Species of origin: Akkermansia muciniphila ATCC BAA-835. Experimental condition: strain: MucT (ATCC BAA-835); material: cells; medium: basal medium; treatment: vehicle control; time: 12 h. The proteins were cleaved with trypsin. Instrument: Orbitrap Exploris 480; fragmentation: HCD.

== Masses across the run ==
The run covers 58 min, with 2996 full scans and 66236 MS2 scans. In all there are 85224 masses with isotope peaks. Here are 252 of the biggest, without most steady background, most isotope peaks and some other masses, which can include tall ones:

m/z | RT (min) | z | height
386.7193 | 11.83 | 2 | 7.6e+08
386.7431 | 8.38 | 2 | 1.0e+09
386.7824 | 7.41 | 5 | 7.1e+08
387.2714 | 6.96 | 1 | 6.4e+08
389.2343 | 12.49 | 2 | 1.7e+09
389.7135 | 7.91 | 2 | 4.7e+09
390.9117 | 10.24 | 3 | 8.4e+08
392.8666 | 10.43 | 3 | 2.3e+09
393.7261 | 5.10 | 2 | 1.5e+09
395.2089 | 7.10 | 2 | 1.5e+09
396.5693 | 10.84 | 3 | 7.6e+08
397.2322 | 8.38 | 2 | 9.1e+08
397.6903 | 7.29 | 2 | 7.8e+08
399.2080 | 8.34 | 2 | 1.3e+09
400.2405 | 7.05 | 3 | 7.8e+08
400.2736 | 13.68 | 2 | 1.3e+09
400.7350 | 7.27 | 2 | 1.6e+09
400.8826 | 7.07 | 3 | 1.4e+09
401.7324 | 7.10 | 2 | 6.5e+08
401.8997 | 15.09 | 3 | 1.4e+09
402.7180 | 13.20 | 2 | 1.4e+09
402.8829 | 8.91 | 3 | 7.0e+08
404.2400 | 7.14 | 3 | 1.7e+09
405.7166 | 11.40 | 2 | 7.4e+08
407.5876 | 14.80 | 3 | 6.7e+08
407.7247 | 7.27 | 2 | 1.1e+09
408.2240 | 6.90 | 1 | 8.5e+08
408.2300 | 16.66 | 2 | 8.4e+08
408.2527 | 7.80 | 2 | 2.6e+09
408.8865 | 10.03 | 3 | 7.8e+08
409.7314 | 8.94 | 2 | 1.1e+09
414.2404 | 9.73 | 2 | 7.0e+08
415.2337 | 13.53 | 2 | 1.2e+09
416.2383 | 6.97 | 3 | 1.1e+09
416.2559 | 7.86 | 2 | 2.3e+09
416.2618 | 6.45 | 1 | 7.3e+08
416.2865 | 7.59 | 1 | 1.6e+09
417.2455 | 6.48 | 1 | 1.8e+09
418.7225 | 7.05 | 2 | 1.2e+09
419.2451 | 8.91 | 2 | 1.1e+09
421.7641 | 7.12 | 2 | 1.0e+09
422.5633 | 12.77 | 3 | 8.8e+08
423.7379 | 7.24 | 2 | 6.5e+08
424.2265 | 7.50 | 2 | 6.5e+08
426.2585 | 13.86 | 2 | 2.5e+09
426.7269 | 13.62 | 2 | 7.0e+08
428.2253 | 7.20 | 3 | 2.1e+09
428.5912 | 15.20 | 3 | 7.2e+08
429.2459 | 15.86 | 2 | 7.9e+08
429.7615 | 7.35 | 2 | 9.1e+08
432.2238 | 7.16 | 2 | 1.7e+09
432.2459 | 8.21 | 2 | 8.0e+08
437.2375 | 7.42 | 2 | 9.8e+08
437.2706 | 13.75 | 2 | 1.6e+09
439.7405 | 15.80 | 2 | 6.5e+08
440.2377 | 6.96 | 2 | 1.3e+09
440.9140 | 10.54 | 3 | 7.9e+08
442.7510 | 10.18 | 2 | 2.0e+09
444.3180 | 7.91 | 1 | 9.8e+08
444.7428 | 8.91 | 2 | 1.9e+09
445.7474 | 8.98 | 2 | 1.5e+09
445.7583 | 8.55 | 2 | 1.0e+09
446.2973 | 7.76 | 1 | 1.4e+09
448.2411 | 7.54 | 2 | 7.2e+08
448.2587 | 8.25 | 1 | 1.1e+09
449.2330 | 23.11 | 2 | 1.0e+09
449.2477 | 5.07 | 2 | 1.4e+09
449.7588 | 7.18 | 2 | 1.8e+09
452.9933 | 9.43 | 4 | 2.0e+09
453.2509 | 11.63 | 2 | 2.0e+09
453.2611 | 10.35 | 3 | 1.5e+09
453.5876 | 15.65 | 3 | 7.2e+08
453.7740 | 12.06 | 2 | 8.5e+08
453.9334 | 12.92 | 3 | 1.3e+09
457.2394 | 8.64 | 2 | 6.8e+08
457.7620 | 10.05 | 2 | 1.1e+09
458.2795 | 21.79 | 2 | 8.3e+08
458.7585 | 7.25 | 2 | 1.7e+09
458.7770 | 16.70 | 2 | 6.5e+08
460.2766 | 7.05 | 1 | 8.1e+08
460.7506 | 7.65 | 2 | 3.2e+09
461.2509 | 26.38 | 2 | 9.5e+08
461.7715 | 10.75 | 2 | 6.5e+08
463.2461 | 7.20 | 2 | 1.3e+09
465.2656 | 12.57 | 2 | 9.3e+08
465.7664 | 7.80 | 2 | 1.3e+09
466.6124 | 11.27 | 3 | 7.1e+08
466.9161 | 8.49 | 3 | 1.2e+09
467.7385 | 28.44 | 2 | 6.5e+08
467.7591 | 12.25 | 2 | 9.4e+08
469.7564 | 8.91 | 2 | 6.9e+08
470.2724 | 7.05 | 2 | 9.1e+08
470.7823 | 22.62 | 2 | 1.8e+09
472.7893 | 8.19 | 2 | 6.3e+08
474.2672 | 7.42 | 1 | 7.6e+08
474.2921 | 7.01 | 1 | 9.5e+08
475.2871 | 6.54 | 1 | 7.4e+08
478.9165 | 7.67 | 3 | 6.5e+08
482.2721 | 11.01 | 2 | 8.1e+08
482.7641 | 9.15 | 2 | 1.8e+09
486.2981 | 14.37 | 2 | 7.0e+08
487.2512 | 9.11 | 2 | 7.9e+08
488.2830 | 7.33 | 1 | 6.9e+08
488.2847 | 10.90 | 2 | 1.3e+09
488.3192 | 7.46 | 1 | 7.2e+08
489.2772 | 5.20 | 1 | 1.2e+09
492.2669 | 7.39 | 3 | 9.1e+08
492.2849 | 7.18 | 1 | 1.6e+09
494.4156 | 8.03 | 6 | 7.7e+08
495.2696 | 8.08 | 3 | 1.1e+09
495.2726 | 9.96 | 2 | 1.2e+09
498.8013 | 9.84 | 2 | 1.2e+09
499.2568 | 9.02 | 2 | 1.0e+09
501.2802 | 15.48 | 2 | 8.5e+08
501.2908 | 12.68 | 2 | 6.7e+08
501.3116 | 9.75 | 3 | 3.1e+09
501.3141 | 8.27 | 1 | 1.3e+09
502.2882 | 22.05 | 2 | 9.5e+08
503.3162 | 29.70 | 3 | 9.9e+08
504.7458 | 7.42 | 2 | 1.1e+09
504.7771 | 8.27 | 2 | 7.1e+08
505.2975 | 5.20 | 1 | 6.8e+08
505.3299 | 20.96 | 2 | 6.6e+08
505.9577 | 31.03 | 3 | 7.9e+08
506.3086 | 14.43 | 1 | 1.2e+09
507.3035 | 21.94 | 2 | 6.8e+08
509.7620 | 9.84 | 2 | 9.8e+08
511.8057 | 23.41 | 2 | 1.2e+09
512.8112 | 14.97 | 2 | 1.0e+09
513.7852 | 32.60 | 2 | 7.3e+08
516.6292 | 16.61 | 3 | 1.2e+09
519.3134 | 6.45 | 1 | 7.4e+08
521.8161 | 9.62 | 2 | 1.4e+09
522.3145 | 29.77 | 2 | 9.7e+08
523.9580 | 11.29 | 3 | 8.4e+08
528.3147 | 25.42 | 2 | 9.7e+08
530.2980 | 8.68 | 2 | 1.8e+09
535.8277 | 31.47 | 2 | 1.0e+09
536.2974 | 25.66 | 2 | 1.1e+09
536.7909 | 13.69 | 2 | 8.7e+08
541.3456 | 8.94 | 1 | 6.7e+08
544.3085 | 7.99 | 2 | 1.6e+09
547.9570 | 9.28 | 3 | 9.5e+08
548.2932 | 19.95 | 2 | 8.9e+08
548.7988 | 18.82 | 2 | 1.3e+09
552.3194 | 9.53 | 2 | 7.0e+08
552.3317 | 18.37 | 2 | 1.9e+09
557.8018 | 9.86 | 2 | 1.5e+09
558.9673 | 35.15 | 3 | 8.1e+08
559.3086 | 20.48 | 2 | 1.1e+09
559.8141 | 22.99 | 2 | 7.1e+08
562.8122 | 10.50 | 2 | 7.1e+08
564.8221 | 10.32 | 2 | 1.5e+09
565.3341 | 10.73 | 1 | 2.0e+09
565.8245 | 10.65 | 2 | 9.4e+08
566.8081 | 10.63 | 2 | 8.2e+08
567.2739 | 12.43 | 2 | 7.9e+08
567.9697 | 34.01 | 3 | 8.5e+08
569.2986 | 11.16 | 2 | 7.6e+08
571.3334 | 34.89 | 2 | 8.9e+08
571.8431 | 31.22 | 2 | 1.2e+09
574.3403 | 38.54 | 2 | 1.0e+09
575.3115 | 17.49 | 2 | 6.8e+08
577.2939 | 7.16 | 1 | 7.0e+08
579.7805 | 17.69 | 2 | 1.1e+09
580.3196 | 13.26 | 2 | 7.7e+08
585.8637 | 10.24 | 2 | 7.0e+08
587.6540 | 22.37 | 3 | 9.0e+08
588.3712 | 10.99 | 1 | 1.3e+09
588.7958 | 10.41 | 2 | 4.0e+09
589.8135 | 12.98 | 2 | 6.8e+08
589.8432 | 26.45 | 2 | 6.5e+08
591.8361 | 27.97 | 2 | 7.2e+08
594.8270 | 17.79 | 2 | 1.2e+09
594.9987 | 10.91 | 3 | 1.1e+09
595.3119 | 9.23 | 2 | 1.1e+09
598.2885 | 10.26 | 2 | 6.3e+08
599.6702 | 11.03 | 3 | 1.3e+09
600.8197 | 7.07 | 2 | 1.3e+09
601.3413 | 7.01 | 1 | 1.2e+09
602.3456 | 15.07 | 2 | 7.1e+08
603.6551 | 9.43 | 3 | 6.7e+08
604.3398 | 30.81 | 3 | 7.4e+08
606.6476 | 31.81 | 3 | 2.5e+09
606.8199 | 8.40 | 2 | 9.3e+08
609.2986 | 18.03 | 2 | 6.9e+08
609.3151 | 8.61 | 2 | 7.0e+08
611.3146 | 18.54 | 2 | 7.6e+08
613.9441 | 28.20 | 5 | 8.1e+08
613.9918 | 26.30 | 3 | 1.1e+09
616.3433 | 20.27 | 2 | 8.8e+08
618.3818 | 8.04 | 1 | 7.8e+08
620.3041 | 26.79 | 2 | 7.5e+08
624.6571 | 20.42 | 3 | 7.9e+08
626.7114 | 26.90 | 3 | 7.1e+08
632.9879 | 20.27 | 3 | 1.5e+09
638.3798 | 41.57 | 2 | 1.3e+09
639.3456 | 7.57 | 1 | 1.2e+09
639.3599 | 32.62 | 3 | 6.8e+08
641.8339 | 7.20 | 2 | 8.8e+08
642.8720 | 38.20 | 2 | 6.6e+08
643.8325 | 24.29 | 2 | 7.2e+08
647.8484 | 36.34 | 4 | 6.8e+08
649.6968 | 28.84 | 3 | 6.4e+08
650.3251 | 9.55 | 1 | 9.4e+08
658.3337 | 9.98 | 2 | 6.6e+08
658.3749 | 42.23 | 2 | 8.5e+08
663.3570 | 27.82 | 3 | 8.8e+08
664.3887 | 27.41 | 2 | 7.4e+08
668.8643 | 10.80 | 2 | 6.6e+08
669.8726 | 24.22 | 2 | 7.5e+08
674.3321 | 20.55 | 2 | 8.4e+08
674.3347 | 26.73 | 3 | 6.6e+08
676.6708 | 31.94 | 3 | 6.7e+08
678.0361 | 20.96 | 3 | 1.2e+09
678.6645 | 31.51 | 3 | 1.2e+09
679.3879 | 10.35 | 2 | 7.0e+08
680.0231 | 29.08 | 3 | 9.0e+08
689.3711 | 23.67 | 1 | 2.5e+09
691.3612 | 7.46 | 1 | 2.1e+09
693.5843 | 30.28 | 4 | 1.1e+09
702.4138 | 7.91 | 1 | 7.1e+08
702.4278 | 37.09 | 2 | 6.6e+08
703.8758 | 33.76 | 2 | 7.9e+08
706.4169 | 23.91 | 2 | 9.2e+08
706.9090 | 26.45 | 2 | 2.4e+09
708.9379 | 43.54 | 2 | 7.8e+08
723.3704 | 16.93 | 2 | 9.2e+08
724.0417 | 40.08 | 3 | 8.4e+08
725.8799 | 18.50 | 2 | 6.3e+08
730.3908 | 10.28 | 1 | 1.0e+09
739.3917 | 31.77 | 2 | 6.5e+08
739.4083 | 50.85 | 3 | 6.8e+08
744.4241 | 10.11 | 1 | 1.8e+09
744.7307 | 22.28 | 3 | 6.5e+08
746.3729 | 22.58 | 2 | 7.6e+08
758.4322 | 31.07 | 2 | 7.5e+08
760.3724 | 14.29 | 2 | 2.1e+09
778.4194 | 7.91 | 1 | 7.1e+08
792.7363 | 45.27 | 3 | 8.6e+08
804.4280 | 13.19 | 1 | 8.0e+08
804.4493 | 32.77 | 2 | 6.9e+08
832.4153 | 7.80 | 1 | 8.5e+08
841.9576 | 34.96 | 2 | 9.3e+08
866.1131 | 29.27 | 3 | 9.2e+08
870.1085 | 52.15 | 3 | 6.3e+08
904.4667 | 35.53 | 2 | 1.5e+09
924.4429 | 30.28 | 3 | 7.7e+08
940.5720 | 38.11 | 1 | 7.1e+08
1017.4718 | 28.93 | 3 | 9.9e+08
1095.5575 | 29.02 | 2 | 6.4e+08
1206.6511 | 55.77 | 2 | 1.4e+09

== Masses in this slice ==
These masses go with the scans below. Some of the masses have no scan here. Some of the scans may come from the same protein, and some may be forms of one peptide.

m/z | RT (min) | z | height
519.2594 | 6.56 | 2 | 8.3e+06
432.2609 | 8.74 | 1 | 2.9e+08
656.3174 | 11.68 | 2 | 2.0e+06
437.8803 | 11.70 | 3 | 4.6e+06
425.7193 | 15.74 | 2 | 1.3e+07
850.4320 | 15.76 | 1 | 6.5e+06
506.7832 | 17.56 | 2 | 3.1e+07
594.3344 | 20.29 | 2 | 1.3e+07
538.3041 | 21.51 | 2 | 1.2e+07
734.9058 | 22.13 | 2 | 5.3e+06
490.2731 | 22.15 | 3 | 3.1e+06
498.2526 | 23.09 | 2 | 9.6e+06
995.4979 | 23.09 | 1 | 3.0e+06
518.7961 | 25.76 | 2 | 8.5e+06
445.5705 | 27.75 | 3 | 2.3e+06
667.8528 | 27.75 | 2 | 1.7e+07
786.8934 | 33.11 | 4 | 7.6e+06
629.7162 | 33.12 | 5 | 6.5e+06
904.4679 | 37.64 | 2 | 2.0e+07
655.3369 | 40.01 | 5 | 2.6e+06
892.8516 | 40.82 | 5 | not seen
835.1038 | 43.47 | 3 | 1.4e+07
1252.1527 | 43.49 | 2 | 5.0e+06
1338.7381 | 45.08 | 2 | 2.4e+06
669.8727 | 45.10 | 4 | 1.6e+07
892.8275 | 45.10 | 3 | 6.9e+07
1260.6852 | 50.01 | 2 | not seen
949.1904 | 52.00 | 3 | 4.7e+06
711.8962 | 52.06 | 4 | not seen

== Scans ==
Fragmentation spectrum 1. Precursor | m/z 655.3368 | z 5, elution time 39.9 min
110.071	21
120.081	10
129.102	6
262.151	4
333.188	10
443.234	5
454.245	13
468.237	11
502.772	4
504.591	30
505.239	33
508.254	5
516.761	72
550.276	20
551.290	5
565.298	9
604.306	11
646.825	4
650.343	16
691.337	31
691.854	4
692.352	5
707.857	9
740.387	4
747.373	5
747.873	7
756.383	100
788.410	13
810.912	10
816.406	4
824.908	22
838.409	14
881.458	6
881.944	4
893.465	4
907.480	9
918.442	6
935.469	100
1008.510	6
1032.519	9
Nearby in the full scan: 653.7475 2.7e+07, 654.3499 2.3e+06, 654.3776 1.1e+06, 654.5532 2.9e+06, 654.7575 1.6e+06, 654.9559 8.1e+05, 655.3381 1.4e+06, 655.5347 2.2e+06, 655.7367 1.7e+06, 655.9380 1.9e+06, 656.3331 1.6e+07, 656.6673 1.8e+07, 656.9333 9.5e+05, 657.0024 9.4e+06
Sequence: AAEDRDLFHTLIEHIPDSIYFKNRESR (confidence 90%)
Interpreted peaks: 756.383 b13²⁺, 504.591 b13³⁺, 824.908 b14²⁺, 110.071 H immonium, 550.276 y8²⁺, 650.343 y10²⁺, 120.081 F immonium, 707.857 y11²⁺, 747.873 b13-NH3²⁺, 918.442 b8, 881.458 b15²⁺, 692.352 b12²⁺ iso1, 747.373 b13-H2O²⁺, 691.854 b12²⁺, 816.406 b14-NH3²⁺, 262.151 y2
Likely interfering peptide: FILHYNFPPFSVGDTGR [z=3] - 333.188 y3, 505.239 y5, 604.306 y6, 691.337 y7, 788.410 b6, 838.409 y8

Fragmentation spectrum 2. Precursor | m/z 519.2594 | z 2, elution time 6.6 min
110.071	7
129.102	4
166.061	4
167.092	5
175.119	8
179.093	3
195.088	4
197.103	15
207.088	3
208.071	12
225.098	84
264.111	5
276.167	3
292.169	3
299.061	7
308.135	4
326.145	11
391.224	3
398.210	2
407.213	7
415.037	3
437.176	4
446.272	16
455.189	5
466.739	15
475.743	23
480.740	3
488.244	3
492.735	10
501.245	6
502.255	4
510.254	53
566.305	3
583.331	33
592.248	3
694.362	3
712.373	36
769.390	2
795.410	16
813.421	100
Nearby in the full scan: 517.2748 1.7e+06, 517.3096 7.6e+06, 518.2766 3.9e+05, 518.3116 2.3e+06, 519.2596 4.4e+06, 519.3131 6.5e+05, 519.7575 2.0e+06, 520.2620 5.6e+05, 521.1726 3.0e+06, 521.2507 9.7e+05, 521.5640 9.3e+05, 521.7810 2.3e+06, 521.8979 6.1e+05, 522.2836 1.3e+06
Sequence: SHTEHGLTR (confidence 99%)
Interpreted peaks: 813.421 y7, 225.098 b2, 510.254 parent-H2O²⁺, 712.373 y6, 583.331 y5, 475.743 y8²⁺, 795.410 y7-H2O, 446.272 y4, 197.103 a2, 466.739 y8-H2O²⁺, 326.145 b3, 175.119 y1, 407.213 y7²⁺, 110.071 H immonium, 455.189 b4, 167.092 int. HG-CO, 437.176 b4-H2O, 195.088 int. HG, 308.135 b3-H2O, 694.362 y6-H2O, 207.088 b2-H2O, 292.169 y5²⁺, 566.305 y5-NH3, 592.248 b5, 276.167 y2, 398.210 y7-H2O²⁺

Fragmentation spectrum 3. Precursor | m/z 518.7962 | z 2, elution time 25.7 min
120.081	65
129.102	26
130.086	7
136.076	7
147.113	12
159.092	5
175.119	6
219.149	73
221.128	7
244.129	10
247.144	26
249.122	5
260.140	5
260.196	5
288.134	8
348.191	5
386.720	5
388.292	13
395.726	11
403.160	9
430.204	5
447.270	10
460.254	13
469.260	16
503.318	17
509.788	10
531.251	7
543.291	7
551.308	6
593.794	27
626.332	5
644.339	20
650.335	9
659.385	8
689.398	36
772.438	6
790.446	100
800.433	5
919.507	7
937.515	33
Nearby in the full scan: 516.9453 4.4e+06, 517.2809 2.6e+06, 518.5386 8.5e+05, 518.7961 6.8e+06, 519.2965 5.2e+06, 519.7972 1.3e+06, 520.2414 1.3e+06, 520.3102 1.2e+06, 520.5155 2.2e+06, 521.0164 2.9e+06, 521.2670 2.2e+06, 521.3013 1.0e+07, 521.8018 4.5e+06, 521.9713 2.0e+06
Sequence: VFTWDKIK (confidence 99%)
Interpreted peaks: 790.446 y6, 219.149 a2, 120.081 F immonium, 689.398 y5, 937.515 y7, 129.102 y1-H2O, 247.144 b2, 503.318 y4, 469.260 y7²⁺, 460.254 y7-H2O²⁺, 388.292 y3, 147.113 y1, 395.726 y6²⁺, 509.788 parent-H2O²⁺, 244.129 int. DK, 403.160 int. TWD, 288.134 int. TW, 919.507 y7-H2O, 130.086 y1-NH3, 221.128 int. FT-CO, 543.291 int. WDKI, 772.438 y6-H2O, 159.092 W immonium, 260.140 int. TW-CO, 260.196 y2, 249.122 int. FT, 386.720 y6-H2O²⁺, 430.204 int. WDK, 348.191 b3

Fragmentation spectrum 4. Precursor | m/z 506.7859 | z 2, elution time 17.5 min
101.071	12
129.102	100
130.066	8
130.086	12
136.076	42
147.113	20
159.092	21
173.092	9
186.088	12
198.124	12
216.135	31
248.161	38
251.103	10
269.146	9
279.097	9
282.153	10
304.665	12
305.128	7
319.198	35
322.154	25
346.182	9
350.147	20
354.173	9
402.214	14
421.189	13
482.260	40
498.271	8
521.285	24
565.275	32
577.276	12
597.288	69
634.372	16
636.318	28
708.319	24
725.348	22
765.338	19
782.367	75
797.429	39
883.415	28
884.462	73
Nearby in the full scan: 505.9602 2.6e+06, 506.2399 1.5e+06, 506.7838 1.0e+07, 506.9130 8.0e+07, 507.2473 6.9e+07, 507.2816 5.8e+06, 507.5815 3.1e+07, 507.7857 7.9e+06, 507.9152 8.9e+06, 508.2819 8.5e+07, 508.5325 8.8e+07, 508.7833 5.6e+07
Sequence: KSYIAQFR (confidence 90%)
Interpreted peaks: 884.462 y7, 136.076 Y immonium, 797.429 y6, 216.135 b2, 521.285 y4, 634.372 y5, 198.124 b2-H2O, 101.071 Q immonium, 498.271 parent-NH3²⁺
Likely interfering peptide: SKWYATGQDYATK [z=3] - 147.113 y1, 248.161 y2, 319.198 y3, 402.214 b3, 482.260 y4, 565.275 b4, 597.288 y5, 636.318 b5, 725.348 y6, 782.367 y7, 883.415 y8

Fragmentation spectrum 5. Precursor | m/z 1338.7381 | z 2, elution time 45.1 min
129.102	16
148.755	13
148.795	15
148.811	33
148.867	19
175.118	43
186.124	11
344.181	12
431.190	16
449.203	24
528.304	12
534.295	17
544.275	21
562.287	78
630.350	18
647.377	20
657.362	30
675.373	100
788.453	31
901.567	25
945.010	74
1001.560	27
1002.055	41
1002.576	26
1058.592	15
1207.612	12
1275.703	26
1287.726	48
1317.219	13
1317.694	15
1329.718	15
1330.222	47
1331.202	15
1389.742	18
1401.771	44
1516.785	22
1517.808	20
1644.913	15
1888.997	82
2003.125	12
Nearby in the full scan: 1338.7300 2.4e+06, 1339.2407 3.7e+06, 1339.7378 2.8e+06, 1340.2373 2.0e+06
Sequence: AFTELLLPFKDNPGMTPLLQFKR (confidence 90%)
Interpreted peaks: 675.373 b6, 1888.997 y16, 562.287 b5, 945.010 y16²⁺, 1287.726 y11, 1330.222 parent-NH3²⁺, 1401.771 y12, 175.118 y1, 1002.055 y17²⁺ iso1, 788.453 b7, 657.362 b6-H2O, 1001.560 y17²⁺, 1275.703 b11, 901.567 y7, 449.203 b4, 1516.785 y13, 544.275 b5-H2O, 647.377 a6, 1389.742 b12, 534.295 a5, 431.190 b4-H2O, 1329.718 parent-H2O²⁺, 1644.913 y14, 344.181 int. TEL

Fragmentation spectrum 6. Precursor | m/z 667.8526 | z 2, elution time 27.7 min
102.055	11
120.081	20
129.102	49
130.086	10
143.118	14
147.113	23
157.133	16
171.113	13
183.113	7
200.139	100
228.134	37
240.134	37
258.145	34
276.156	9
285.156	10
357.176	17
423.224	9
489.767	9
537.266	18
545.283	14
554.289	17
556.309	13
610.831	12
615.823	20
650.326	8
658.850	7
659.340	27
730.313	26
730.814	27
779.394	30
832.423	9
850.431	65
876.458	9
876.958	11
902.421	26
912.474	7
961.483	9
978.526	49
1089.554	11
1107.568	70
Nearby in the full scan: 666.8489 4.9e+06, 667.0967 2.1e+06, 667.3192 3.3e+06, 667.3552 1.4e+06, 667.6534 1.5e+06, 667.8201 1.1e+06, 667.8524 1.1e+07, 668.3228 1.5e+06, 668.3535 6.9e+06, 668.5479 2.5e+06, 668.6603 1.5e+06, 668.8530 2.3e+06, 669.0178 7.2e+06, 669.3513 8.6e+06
Sequence: NIEKALENFEK (confidence 99%)
Interpreted peaks: 200.139 a2, 1107.568 y9, 850.431 y7, 129.102 y1-H2O, 978.526 y8, 228.134 b2, 258.145 y2-H2O, 779.394 y6, 659.340 parent-NH3²⁺, 147.113 y1, 120.081 F immonium, 537.266 y4, 357.176 b3, 554.289 y9²⁺, 545.283 y9-H2O²⁺, 556.309 b5, 610.831 y10²⁺, 1089.554 y9-H2O, 102.055 E immonium, 130.086 y1-NH3, 832.423 y7-H2O, 276.156 y2, 423.224 y3, 489.767 y8²⁺, 658.850 parent-H2O²⁺, 912.474 b8

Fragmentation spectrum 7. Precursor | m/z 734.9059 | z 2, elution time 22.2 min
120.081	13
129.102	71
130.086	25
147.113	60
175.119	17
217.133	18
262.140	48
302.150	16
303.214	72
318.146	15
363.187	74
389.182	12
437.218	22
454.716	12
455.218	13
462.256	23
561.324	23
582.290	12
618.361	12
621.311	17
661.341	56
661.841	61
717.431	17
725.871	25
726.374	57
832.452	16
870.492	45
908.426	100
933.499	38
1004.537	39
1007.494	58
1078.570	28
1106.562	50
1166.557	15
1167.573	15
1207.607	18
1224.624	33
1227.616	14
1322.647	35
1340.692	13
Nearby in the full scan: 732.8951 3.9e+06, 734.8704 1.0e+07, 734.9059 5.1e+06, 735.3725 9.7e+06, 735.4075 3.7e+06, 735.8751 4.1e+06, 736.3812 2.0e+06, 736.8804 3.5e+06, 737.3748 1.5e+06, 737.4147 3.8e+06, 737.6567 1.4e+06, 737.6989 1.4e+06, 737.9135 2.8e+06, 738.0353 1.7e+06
Sequence: KLDNQPLAAELEK (confidence 90%)
Interpreted peaks: 129.102 y1-H2O, 661.841 b12²⁺, 147.113 y1, 870.492 y8, 933.499 b9-H2O, 130.086 y1-NH3, 1227.616 y11, 1340.692 y12, 582.290 b5-NH3
Likely interfering peptide: RFPGYATDVVTDK [z=2] - 262.140 y2, 363.187 y3, 462.256 y4, 561.324 y5, 621.311 b5, 908.426 b8, 1007.494 b9, 1106.562 b10, 1207.607 b11

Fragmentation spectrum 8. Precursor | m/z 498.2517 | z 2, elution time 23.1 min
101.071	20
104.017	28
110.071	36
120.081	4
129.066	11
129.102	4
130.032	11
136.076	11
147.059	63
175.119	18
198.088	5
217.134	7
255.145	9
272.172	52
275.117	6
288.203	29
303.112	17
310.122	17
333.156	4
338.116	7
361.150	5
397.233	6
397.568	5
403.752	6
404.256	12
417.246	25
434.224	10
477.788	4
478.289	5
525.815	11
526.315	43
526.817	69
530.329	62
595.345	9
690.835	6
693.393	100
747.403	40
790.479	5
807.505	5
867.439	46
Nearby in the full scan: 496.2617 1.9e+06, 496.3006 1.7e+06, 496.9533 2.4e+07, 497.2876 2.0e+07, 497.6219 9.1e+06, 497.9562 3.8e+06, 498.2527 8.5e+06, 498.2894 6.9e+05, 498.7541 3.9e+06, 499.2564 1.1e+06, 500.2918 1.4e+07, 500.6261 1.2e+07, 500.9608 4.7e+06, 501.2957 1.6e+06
Sequence: GAC[+71.0371]YIEIR (confidence 90%)
Interpreted peaks: 693.393 y5, 530.329 y4, 867.439 y6, 288.203 y2, 417.246 y3, 101.071 a2, 175.119 y1, 303.112 b3, 310.122 int. C[+71.0371]Y-CO, 129.066 b2, 136.076 Y immonium, 434.224 y6²⁺, 338.116 int. C[+71.0371]Y, 275.117 a3

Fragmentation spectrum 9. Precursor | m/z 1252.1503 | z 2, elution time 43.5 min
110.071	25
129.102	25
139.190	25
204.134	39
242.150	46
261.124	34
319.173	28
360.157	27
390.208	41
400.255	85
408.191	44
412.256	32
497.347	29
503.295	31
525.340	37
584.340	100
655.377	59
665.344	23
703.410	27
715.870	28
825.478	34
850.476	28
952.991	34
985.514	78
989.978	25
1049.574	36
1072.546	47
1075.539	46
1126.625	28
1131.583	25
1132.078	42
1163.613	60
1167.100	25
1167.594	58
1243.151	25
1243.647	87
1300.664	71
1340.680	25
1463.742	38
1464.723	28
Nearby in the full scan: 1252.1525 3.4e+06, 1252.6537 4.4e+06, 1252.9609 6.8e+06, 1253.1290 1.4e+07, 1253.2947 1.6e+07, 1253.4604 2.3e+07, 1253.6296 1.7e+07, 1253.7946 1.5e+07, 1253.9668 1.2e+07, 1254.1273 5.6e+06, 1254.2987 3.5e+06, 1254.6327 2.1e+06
Sequence: GIALGLLDDATYHNAQFSLLAGSR (confidence 99%)
Interpreted peaks: 1243.647 parent-NH3²⁺, 1300.664 y12, 1163.613 y11, 1167.594 y22²⁺ iso1, 242.150 b3, 1132.078 y21²⁺ iso1, 390.208 y4, 1463.742 y13, 525.340 b6, 1049.574 y10, 412.256 b5, 503.295 y5, 497.347 a6, 319.173 y3, 850.476 y8, 703.410 y7, 1167.100 y22²⁺, 1243.151 parent-H2O²⁺, 110.071 H immonium, 1131.583 y21²⁺, 989.978 y18²⁺, 1340.680 b13

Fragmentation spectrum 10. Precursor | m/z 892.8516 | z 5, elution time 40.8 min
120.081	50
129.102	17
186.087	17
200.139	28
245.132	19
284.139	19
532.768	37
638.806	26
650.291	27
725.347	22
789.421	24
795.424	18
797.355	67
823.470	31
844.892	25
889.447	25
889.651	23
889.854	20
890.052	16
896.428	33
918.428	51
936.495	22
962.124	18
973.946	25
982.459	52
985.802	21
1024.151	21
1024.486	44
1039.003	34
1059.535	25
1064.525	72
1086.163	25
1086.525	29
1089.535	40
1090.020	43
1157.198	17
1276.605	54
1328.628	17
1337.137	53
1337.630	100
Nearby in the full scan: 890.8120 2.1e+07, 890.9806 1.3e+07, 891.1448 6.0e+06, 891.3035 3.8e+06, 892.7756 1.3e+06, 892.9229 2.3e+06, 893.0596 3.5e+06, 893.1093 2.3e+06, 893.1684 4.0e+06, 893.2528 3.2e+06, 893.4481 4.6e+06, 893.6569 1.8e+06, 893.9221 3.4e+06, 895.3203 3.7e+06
Sequence: NIEKALENFEKAQKLDPSNLTIQFNLAEAHYVNHDYSR (confidence 60%)
Interpreted peaks: 982.459 y16²⁺, 918.428 y15²⁺, 120.081 F immonium, 1089.535 y18²⁺, 1039.003 y17²⁺, 200.139 a2, 844.892 y14²⁺, 973.946 y16-NH3²⁺, 1059.535 b9, 889.447 parent-NH3⁵⁺, 889.651 parent-NH3⁵⁺ iso1, 936.495 b16²⁺, 889.854 parent-NH3⁵⁺ iso2, 795.424 b21³⁺, 890.052 parent-NH3⁵⁺ iso3

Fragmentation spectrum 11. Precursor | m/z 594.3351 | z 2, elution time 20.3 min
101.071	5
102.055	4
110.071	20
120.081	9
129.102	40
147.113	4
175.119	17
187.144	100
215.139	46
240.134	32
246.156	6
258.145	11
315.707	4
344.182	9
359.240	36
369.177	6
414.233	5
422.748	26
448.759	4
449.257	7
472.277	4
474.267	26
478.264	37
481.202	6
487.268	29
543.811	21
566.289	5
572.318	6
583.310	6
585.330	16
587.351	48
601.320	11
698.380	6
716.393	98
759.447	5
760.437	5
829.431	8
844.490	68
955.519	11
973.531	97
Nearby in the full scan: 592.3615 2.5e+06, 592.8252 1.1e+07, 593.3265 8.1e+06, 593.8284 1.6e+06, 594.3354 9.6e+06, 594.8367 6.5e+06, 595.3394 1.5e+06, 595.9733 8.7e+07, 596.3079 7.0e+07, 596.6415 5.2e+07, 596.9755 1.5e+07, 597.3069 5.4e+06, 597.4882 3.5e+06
Sequence: TLEKEIDLAR (confidence 99%)
Interpreted peaks: 187.144 a2, 716.393 y6, 973.531 y8, 844.490 y7, 587.351 y5, 215.139 b2, 478.264 y8-H2O²⁺, 359.240 y3, 240.134 int. EK-H2O, 487.268 y8²⁺, 422.748 y7²⁺, 474.267 y4, 543.811 y9²⁺, 175.119 y1, 585.330 parent-H2O²⁺, 601.320 b5, 258.145 int. EK, 955.519 y8-H2O, 344.182 b3, 829.431 b7, 246.156 y2, 583.310 b5-H2O, 698.380 y6-H2O, 414.233 y7-NH3²⁺, 102.055 E immonium, 472.277 b4

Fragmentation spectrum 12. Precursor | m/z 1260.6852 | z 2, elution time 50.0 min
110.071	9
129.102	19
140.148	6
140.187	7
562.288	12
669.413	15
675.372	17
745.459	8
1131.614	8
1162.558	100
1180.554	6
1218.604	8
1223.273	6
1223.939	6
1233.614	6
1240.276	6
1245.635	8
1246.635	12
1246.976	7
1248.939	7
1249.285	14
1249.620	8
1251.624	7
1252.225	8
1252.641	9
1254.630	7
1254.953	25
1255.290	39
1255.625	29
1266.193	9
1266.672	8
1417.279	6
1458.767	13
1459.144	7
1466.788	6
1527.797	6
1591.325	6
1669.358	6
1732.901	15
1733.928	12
Against scan 5, the neutral mass is about 156.11 Da lighter. The peaks in common include that scan's b5 and b6. Moved by the same mass: that scan's y7 to 745.459 (y6 here), y11 to 1131.614 (y10 here), y16 to 1732.901 (y15 here).
Sequence: AFTELLLPFKDNPGMTPLLQFK (confidence 60%)
Interpreted peaks: 129.102 y1-H2O, 675.372 b6, 1732.901 y15, 562.288 b5, 745.459 y6, 1131.614 y10

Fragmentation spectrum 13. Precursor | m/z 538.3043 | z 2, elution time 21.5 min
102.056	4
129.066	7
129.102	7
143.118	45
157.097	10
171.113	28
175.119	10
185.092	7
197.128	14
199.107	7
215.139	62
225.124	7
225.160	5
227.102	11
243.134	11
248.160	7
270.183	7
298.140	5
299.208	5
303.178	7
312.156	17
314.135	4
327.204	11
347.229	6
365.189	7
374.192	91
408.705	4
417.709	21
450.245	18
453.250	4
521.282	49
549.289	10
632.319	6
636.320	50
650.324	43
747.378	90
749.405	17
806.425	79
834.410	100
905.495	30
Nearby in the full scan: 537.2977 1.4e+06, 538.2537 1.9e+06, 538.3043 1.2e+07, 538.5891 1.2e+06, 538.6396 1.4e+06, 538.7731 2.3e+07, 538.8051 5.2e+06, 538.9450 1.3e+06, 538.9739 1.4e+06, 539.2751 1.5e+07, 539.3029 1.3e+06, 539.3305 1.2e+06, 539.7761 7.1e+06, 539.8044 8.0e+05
Sequence: GIVGISSDVTK (confidence 99%)
Interpreted peaks: 806.425 y8, 636.320 y6, 143.118 a2, 905.495 y9, 171.113 b2, 749.405 y7, 327.204 b4, 549.289 y5, 270.183 b3, 129.102 y1-H2O, 248.160 y2, 347.229 y3, 299.208 a4, 453.250 y9²⁺
Likely interfering peptide: EISPEAFQR [z=2] - 175.119 y1, 243.134 b2, 303.178 y2, 450.245 y3, 521.282 y4, 650.324 y5, 747.378 y6, 834.410 y7

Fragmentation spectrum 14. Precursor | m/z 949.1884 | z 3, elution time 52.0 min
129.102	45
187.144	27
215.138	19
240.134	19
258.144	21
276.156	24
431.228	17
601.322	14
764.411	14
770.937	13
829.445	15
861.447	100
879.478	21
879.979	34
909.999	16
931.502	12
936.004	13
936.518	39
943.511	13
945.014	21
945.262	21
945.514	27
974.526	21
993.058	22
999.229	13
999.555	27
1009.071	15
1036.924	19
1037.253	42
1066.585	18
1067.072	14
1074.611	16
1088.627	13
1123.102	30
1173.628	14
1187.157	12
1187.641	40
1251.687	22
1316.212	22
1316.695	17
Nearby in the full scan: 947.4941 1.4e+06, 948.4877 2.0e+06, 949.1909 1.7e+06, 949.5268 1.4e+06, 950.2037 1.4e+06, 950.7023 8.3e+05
Against scan 11, this peptide measures about 1657.89 Da heavier. The peaks in common include scan 11's b2, b5 and b7. Shifted by that mass, divided by the ion's charge: scan 11's y7²⁺ to 1251.687 (y21²⁺ here), y8²⁺ to 1316.212 (y22²⁺ here).
Sequence: TLEKEIDLAREIQ[+0.9840]FALLPYEIPSR (confidence 80%)
Interpreted peaks: 861.447 y7, 1187.641 b20²⁺, 936.518 b16²⁺, 879.979 b15²⁺, 1123.102 b19²⁺, 187.144 a2, 1316.212 y22²⁺, 993.058 b17²⁺, 1251.687 y21²⁺, 974.526 y8, 258.144 int. EK, 240.134 int. EK-H2O, 215.138 b2, 1066.585 y18²⁺, 431.228 y7²⁺, 829.445 b7, 1009.071 y17²⁺, 601.322 b5, 764.411 y6, 943.511 parent-NH3³⁺

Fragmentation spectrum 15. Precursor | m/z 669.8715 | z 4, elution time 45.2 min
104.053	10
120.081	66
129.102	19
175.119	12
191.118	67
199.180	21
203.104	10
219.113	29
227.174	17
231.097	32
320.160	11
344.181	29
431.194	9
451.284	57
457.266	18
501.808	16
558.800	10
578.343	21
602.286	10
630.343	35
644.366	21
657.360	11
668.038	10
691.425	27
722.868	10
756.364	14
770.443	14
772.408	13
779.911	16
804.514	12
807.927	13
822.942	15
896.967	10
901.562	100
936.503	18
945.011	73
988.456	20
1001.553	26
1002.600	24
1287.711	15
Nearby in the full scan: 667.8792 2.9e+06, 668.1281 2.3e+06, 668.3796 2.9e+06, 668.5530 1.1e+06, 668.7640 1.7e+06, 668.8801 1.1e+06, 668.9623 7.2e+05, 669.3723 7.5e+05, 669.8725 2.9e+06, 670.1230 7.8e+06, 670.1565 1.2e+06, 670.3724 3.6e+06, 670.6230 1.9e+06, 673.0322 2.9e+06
The same neutral mass as scan 5, in a different charge state and at about the same time. The peaks in common include that scan's y1, y7, y11, y16²⁺ and y17²⁺.
Sequence: AFTELLLPFKDNPGMTPLLQFKR (confidence 99%)
Interpreted peaks: 901.562 y7, 945.011 y16²⁺, 191.118 a2, 120.081 F immonium, 451.284 y7²⁺, 630.343 y16³⁺, 231.097 int. TE, 344.181 int. TEL, 219.113 b2, 691.425 y5, 1001.553 y17²⁺, 1002.600 y8, 644.366 y11²⁺, 578.343 y4, 199.180 int. LL-CO, 457.266 int. TELL, 936.503 y16-NH3²⁺, 227.174 int. LL, 501.808 y8²⁺, 1287.711 y11, 822.942 y14²⁺, 770.443 b7-H2O, 772.408 b14²⁺, 175.119 y1, 804.514 y6, 320.160 b3, 657.360 b6-H2O, 668.038 y17³⁺, 104.053 M immonium, 203.104 int. TE-CO, 431.194 b4-H2O

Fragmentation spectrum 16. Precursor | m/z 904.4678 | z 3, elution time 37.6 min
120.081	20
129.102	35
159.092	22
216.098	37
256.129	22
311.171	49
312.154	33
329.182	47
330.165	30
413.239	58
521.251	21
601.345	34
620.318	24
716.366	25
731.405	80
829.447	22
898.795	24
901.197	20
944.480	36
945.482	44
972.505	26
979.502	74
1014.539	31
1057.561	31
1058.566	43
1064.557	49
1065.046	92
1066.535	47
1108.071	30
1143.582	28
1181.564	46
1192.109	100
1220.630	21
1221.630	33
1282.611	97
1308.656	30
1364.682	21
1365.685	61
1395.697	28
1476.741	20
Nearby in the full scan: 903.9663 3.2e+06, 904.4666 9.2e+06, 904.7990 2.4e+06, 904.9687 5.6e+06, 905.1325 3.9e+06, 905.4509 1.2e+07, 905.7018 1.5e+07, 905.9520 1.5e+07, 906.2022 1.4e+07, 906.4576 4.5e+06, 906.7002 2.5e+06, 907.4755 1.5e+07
Sequence: QSLPASPSPAWIQEFNNLPETTRK (confidence 90%)
Interpreted peaks: 1192.109 y21²⁺, 731.405 y6, 311.171 b3-H2O, 1064.557 y18²⁺, 329.182 b3, 216.098 b2, 129.102 y1-H2O, 312.154 b3-NH3, 1108.071 y19²⁺, 1143.582 y20²⁺, 972.505 y16²⁺, 898.795 parent-NH3³⁺, 256.129 int. PAS, 159.092 W immonium, 1476.741 y12, 120.081 F immonium
Likely interfering peptide: IGIEITDSPYVVTNMR [z=2] - 413.239 b4, 521.251 y4, 620.318 y5, 979.502 y8, 1066.535 y9, 1181.564 y10, 1282.611 y11, 1395.697 y12

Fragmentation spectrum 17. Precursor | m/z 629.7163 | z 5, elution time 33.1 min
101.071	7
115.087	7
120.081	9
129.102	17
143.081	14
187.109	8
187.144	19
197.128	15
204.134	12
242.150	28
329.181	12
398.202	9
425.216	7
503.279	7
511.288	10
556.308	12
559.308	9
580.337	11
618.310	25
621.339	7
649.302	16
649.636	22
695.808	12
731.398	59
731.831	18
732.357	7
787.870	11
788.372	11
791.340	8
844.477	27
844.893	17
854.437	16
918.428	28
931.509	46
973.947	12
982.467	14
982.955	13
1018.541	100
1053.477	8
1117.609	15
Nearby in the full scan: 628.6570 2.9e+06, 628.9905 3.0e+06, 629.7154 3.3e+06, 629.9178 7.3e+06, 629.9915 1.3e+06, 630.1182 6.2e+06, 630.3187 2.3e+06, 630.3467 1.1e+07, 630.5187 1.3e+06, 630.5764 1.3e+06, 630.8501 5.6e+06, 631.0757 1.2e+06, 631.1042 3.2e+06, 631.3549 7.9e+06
Sequence: AQKLDPSNLTIQFNLAEAHYVNHDYSR (confidence 90%)
Interpreted peaks: 918.428 y15²⁺, 844.893 y14²⁺, 854.437 b8, 982.467 y16²⁺, 973.947 y16-NH3²⁺, 329.181 int. NLT, 695.808 y11²⁺, 556.308 b5, 788.372 y13²⁺ iso1, 787.870 y13²⁺, 120.081 F immonium, 1053.477 y8, 791.340 y6, 101.071 Q immonium, 425.216 y3

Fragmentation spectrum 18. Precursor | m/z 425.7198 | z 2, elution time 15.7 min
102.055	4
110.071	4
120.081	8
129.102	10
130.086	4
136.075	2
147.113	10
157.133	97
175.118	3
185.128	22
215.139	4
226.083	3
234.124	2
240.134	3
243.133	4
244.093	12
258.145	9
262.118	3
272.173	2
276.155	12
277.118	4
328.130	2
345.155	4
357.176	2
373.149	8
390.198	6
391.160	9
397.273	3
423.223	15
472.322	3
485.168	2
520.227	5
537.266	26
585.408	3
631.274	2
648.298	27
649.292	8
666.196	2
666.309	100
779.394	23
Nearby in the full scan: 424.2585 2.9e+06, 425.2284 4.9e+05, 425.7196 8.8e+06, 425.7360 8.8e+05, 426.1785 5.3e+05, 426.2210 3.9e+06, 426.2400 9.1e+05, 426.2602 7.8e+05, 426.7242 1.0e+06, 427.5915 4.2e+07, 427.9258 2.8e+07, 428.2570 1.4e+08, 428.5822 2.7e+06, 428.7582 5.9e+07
Against scan 6, this peptide measures about 484.27 Da lighter. The peaks in common include that scan's y1, y2, y3, y4 and y6.
Sequence: ALENFEK (confidence 99%)
Interpreted peaks: 666.309 y5, 157.133 a2, 648.298 y5-H2O, 537.266 y4, 779.394 y6, 185.128 b2, 423.223 y3, 244.093 int. EN, 276.155 y2, 147.113 y1, 129.102 y1-H2O, 391.160 int. ENF, 258.145 y2-H2O, 373.149 int. ENF-H2O, 120.081 F immonium, 390.198 y6²⁺, 215.139 int. LE-CO, 102.055 E immonium, 130.086 y1-NH3, 277.118 int. FE, 243.133 int. LE, 262.118 int. NF, 226.083 int. EN-H2O, 234.124 int. NF-CO, 357.176 int. LEN

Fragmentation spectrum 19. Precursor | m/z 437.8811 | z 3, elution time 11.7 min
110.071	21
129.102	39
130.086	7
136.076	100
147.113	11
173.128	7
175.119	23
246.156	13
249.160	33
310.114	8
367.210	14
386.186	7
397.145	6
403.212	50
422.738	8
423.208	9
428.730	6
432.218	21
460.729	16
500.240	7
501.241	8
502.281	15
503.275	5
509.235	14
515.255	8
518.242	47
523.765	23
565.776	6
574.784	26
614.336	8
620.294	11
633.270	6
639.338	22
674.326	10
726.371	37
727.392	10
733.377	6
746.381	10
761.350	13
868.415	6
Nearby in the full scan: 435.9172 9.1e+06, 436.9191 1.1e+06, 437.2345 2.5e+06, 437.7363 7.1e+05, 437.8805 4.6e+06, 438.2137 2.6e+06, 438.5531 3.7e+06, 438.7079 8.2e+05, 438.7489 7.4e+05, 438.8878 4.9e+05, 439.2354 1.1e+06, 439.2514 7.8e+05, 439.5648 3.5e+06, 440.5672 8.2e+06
Sequence: YLDGHSHVPMR (confidence 99%)
Interpreted peaks: 136.076 Y immonium, 403.212 y3, 518.242 y9²⁺, 726.371 y6, 249.160 a2, 574.784 y10²⁺, 175.119 y1, 639.338 y5, 432.218 y7²⁺, 110.071 H immonium, 460.729 y8²⁺, 502.281 y4, 509.235 y9-H2O²⁺, 423.208 y7-H2O²⁺, 310.114 int. DGH, 386.186 y3-NH3, 565.776 y10-H2O²⁺, 397.145 int. DGHS

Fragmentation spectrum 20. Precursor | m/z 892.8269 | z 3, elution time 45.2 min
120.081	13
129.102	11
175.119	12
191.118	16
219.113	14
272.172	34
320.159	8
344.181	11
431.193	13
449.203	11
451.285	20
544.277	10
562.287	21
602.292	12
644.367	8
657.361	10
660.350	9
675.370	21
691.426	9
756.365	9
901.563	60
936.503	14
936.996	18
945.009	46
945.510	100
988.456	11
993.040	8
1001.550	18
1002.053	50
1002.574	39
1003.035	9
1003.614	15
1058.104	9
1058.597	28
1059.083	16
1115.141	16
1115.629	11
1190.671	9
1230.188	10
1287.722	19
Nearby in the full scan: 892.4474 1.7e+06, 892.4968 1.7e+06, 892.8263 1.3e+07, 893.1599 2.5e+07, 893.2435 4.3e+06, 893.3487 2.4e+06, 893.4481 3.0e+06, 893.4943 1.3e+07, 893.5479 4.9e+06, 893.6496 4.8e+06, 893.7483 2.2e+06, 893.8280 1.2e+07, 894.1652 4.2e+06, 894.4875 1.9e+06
Same neutral mass as scan 15, in a different charge state and at about the same time. Shared peaks include scan 15's y1, y5, y7, y7²⁺, y11, y11²⁺, y16²⁺ and y17²⁺.
Sequence: AFTELLLPFKDNPGMTPLLQFKR (confidence 99%)
Interpreted peaks: 945.510 y16²⁺ iso1, 901.563 y7, 945.009 y16²⁺, 675.370 b6, 562.287 b5, 451.285 y7²⁺, 1287.722 y11, 1001.550 y17²⁺, 936.996 y16-NH3²⁺ iso1, 191.118 a2, 936.503 y16-NH3²⁺, 219.113 b2, 120.081 F immonium, 431.193 b4-H2O, 602.292 int. PFKDN, 175.119 y1, 449.203 b4, 344.181 int. TEL, 1115.629 y9-H2O, 544.277 b5-H2O, 657.361 b6-H2O, 1190.671 y10, 691.426 y5, 320.159 b3, 993.040 y17-NH3²⁺, 644.367 y11²⁺

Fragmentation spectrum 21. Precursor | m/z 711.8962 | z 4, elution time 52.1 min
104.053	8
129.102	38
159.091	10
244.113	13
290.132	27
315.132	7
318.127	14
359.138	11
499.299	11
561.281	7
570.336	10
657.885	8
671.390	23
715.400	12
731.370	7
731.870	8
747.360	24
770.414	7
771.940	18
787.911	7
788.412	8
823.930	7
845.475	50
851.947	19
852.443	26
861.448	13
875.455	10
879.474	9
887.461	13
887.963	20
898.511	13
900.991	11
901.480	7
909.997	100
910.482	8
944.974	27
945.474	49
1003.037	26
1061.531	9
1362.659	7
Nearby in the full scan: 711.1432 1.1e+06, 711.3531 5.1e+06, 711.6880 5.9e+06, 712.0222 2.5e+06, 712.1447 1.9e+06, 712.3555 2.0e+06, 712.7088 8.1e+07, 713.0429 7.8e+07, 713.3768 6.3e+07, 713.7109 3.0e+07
Sequence: TLEKEIDLAREIQFALLPYEIPSR (confidence 60%)
Interpreted peaks: 747.360 y6-NH3, 861.448 y7, 879.474 b15²⁺, 770.414 b13²⁺

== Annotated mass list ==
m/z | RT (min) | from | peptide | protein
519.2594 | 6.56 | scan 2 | SHTEHGLTR | Putative PAS/PAC sensor protein (B2ULF0)
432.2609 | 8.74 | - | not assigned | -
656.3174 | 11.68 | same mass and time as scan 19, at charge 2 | YLDGHSHVPMR | Putative PAS/PAC sensor protein (B2ULF0)
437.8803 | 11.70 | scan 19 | YLDGHSHVPMR | Putative PAS/PAC sensor protein (B2ULF0)
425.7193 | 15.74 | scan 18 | ALENFEK | TPR repeat-containing protein (B2UMV2)
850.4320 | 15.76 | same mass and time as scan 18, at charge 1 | ALENFEK | TPR repeat-containing protein (B2UMV2)
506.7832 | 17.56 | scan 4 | KSYIAQFR | TPR repeat-containing protein (B2UMV2)
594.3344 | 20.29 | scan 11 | TLEKEIDLAR | Putative PAS/PAC sensor protein (B2ULF0)
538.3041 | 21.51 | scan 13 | GIVGISSDVTK | Putative PAS/PAC sensor protein (B2ULF0)
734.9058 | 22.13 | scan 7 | KLDNQPLAAELEK | TPR repeat-containing protein (B2UMV2)
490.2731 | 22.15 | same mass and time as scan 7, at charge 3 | KLDNQPLAAELEK | TPR repeat-containing protein (B2UMV2)
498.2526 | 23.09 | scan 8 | GAC[+71.0371]YIEIR | TPR repeat-containing protein (B2UMV2)
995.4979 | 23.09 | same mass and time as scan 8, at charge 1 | GAC[+71.0371]YIEIR | TPR repeat-containing protein (B2UMV2)
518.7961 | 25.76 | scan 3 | VFTWDKIK | Putative PAS/PAC sensor protein (B2ULF0)
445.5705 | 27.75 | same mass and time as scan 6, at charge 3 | NIEKALENFEK | TPR repeat-containing protein (B2UMV2)
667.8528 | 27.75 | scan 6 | NIEKALENFEK | TPR repeat-containing protein (B2UMV2)
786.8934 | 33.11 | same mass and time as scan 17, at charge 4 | AQKLDPSNLTIQFNLAEAHYVNHDYSR | TPR repeat-containing protein (B2UMV2)
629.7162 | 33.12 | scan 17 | AQKLDPSNLTIQFNLAEAHYVNHDYSR | TPR repeat-containing protein (B2UMV2)
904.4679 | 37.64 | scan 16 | QSLPASPSPAWIQEFNNLPETTRK | TPR repeat-containing protein (B2UMV2)
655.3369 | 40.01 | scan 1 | AAEDRDLFHTLIEHIPDSIYFKNRESR | Putative PAS/PAC sensor protein (B2ULF0)
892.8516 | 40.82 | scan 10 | NIEKALENFEKAQKLDPSNLTIQFNLAEAHYVNHDYSR (uncertain) | TPR repeat-containing protein (B2UMV2), if the peptide is right
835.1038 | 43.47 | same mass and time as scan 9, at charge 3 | GIALGLLDDATYHNAQFSLLAGSR | Putative PAS/PAC sensor protein (B2ULF0)
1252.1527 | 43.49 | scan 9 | GIALGLLDDATYHNAQFSLLAGSR | Putative PAS/PAC sensor protein (B2ULF0)
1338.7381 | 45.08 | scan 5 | AFTELLLPFKDNPGMTPLLQFKR | TPR repeat-containing protein (B2UMV2)
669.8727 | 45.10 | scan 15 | AFTELLLPFKDNPGMTPLLQFKR | TPR repeat-containing protein (B2UMV2)
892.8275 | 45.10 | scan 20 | AFTELLLPFKDNPGMTPLLQFKR | TPR repeat-containing protein (B2UMV2)
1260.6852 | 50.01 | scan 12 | AFTELLLPFKDNPGMTPLLQFK (uncertain) | TPR repeat-containing protein (B2UMV2), if the peptide is right
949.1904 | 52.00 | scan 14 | TLEKEIDLAREIQ[+0.9840]FALLPYEIPSR (uncertain) | Putative PAS/PAC sensor protein (B2ULF0), if the peptide is right
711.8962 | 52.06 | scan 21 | TLEKEIDLAREIQFALLPYEIPSR (uncertain) | Putative PAS/PAC sensor protein (B2ULF0), if the peptide is right

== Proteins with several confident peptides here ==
- Scans 1, 2, 3, 9, 11, 13 and 19: 7 peptides of Putative PAS/PAC sensor protein (Amuc_1516, B2ULF0). These scans cover residues 13-20, 84-94, 144-170, 254-264, 285-294, 309-317 and 446-469 of its 545 residues. Scans 14 and 21 may belong here too.
- Scans 4, 5, 6, 7, 8, 15, 16, 17, 18 and 20: 8 peptides of TPR repeat-containing protein (Amuc_0316, B2UMV2). These scans cover residues 22-52, 88-133, 137-159 and 165-177 of its 257 residues. Scans 10 and 12 may belong here too.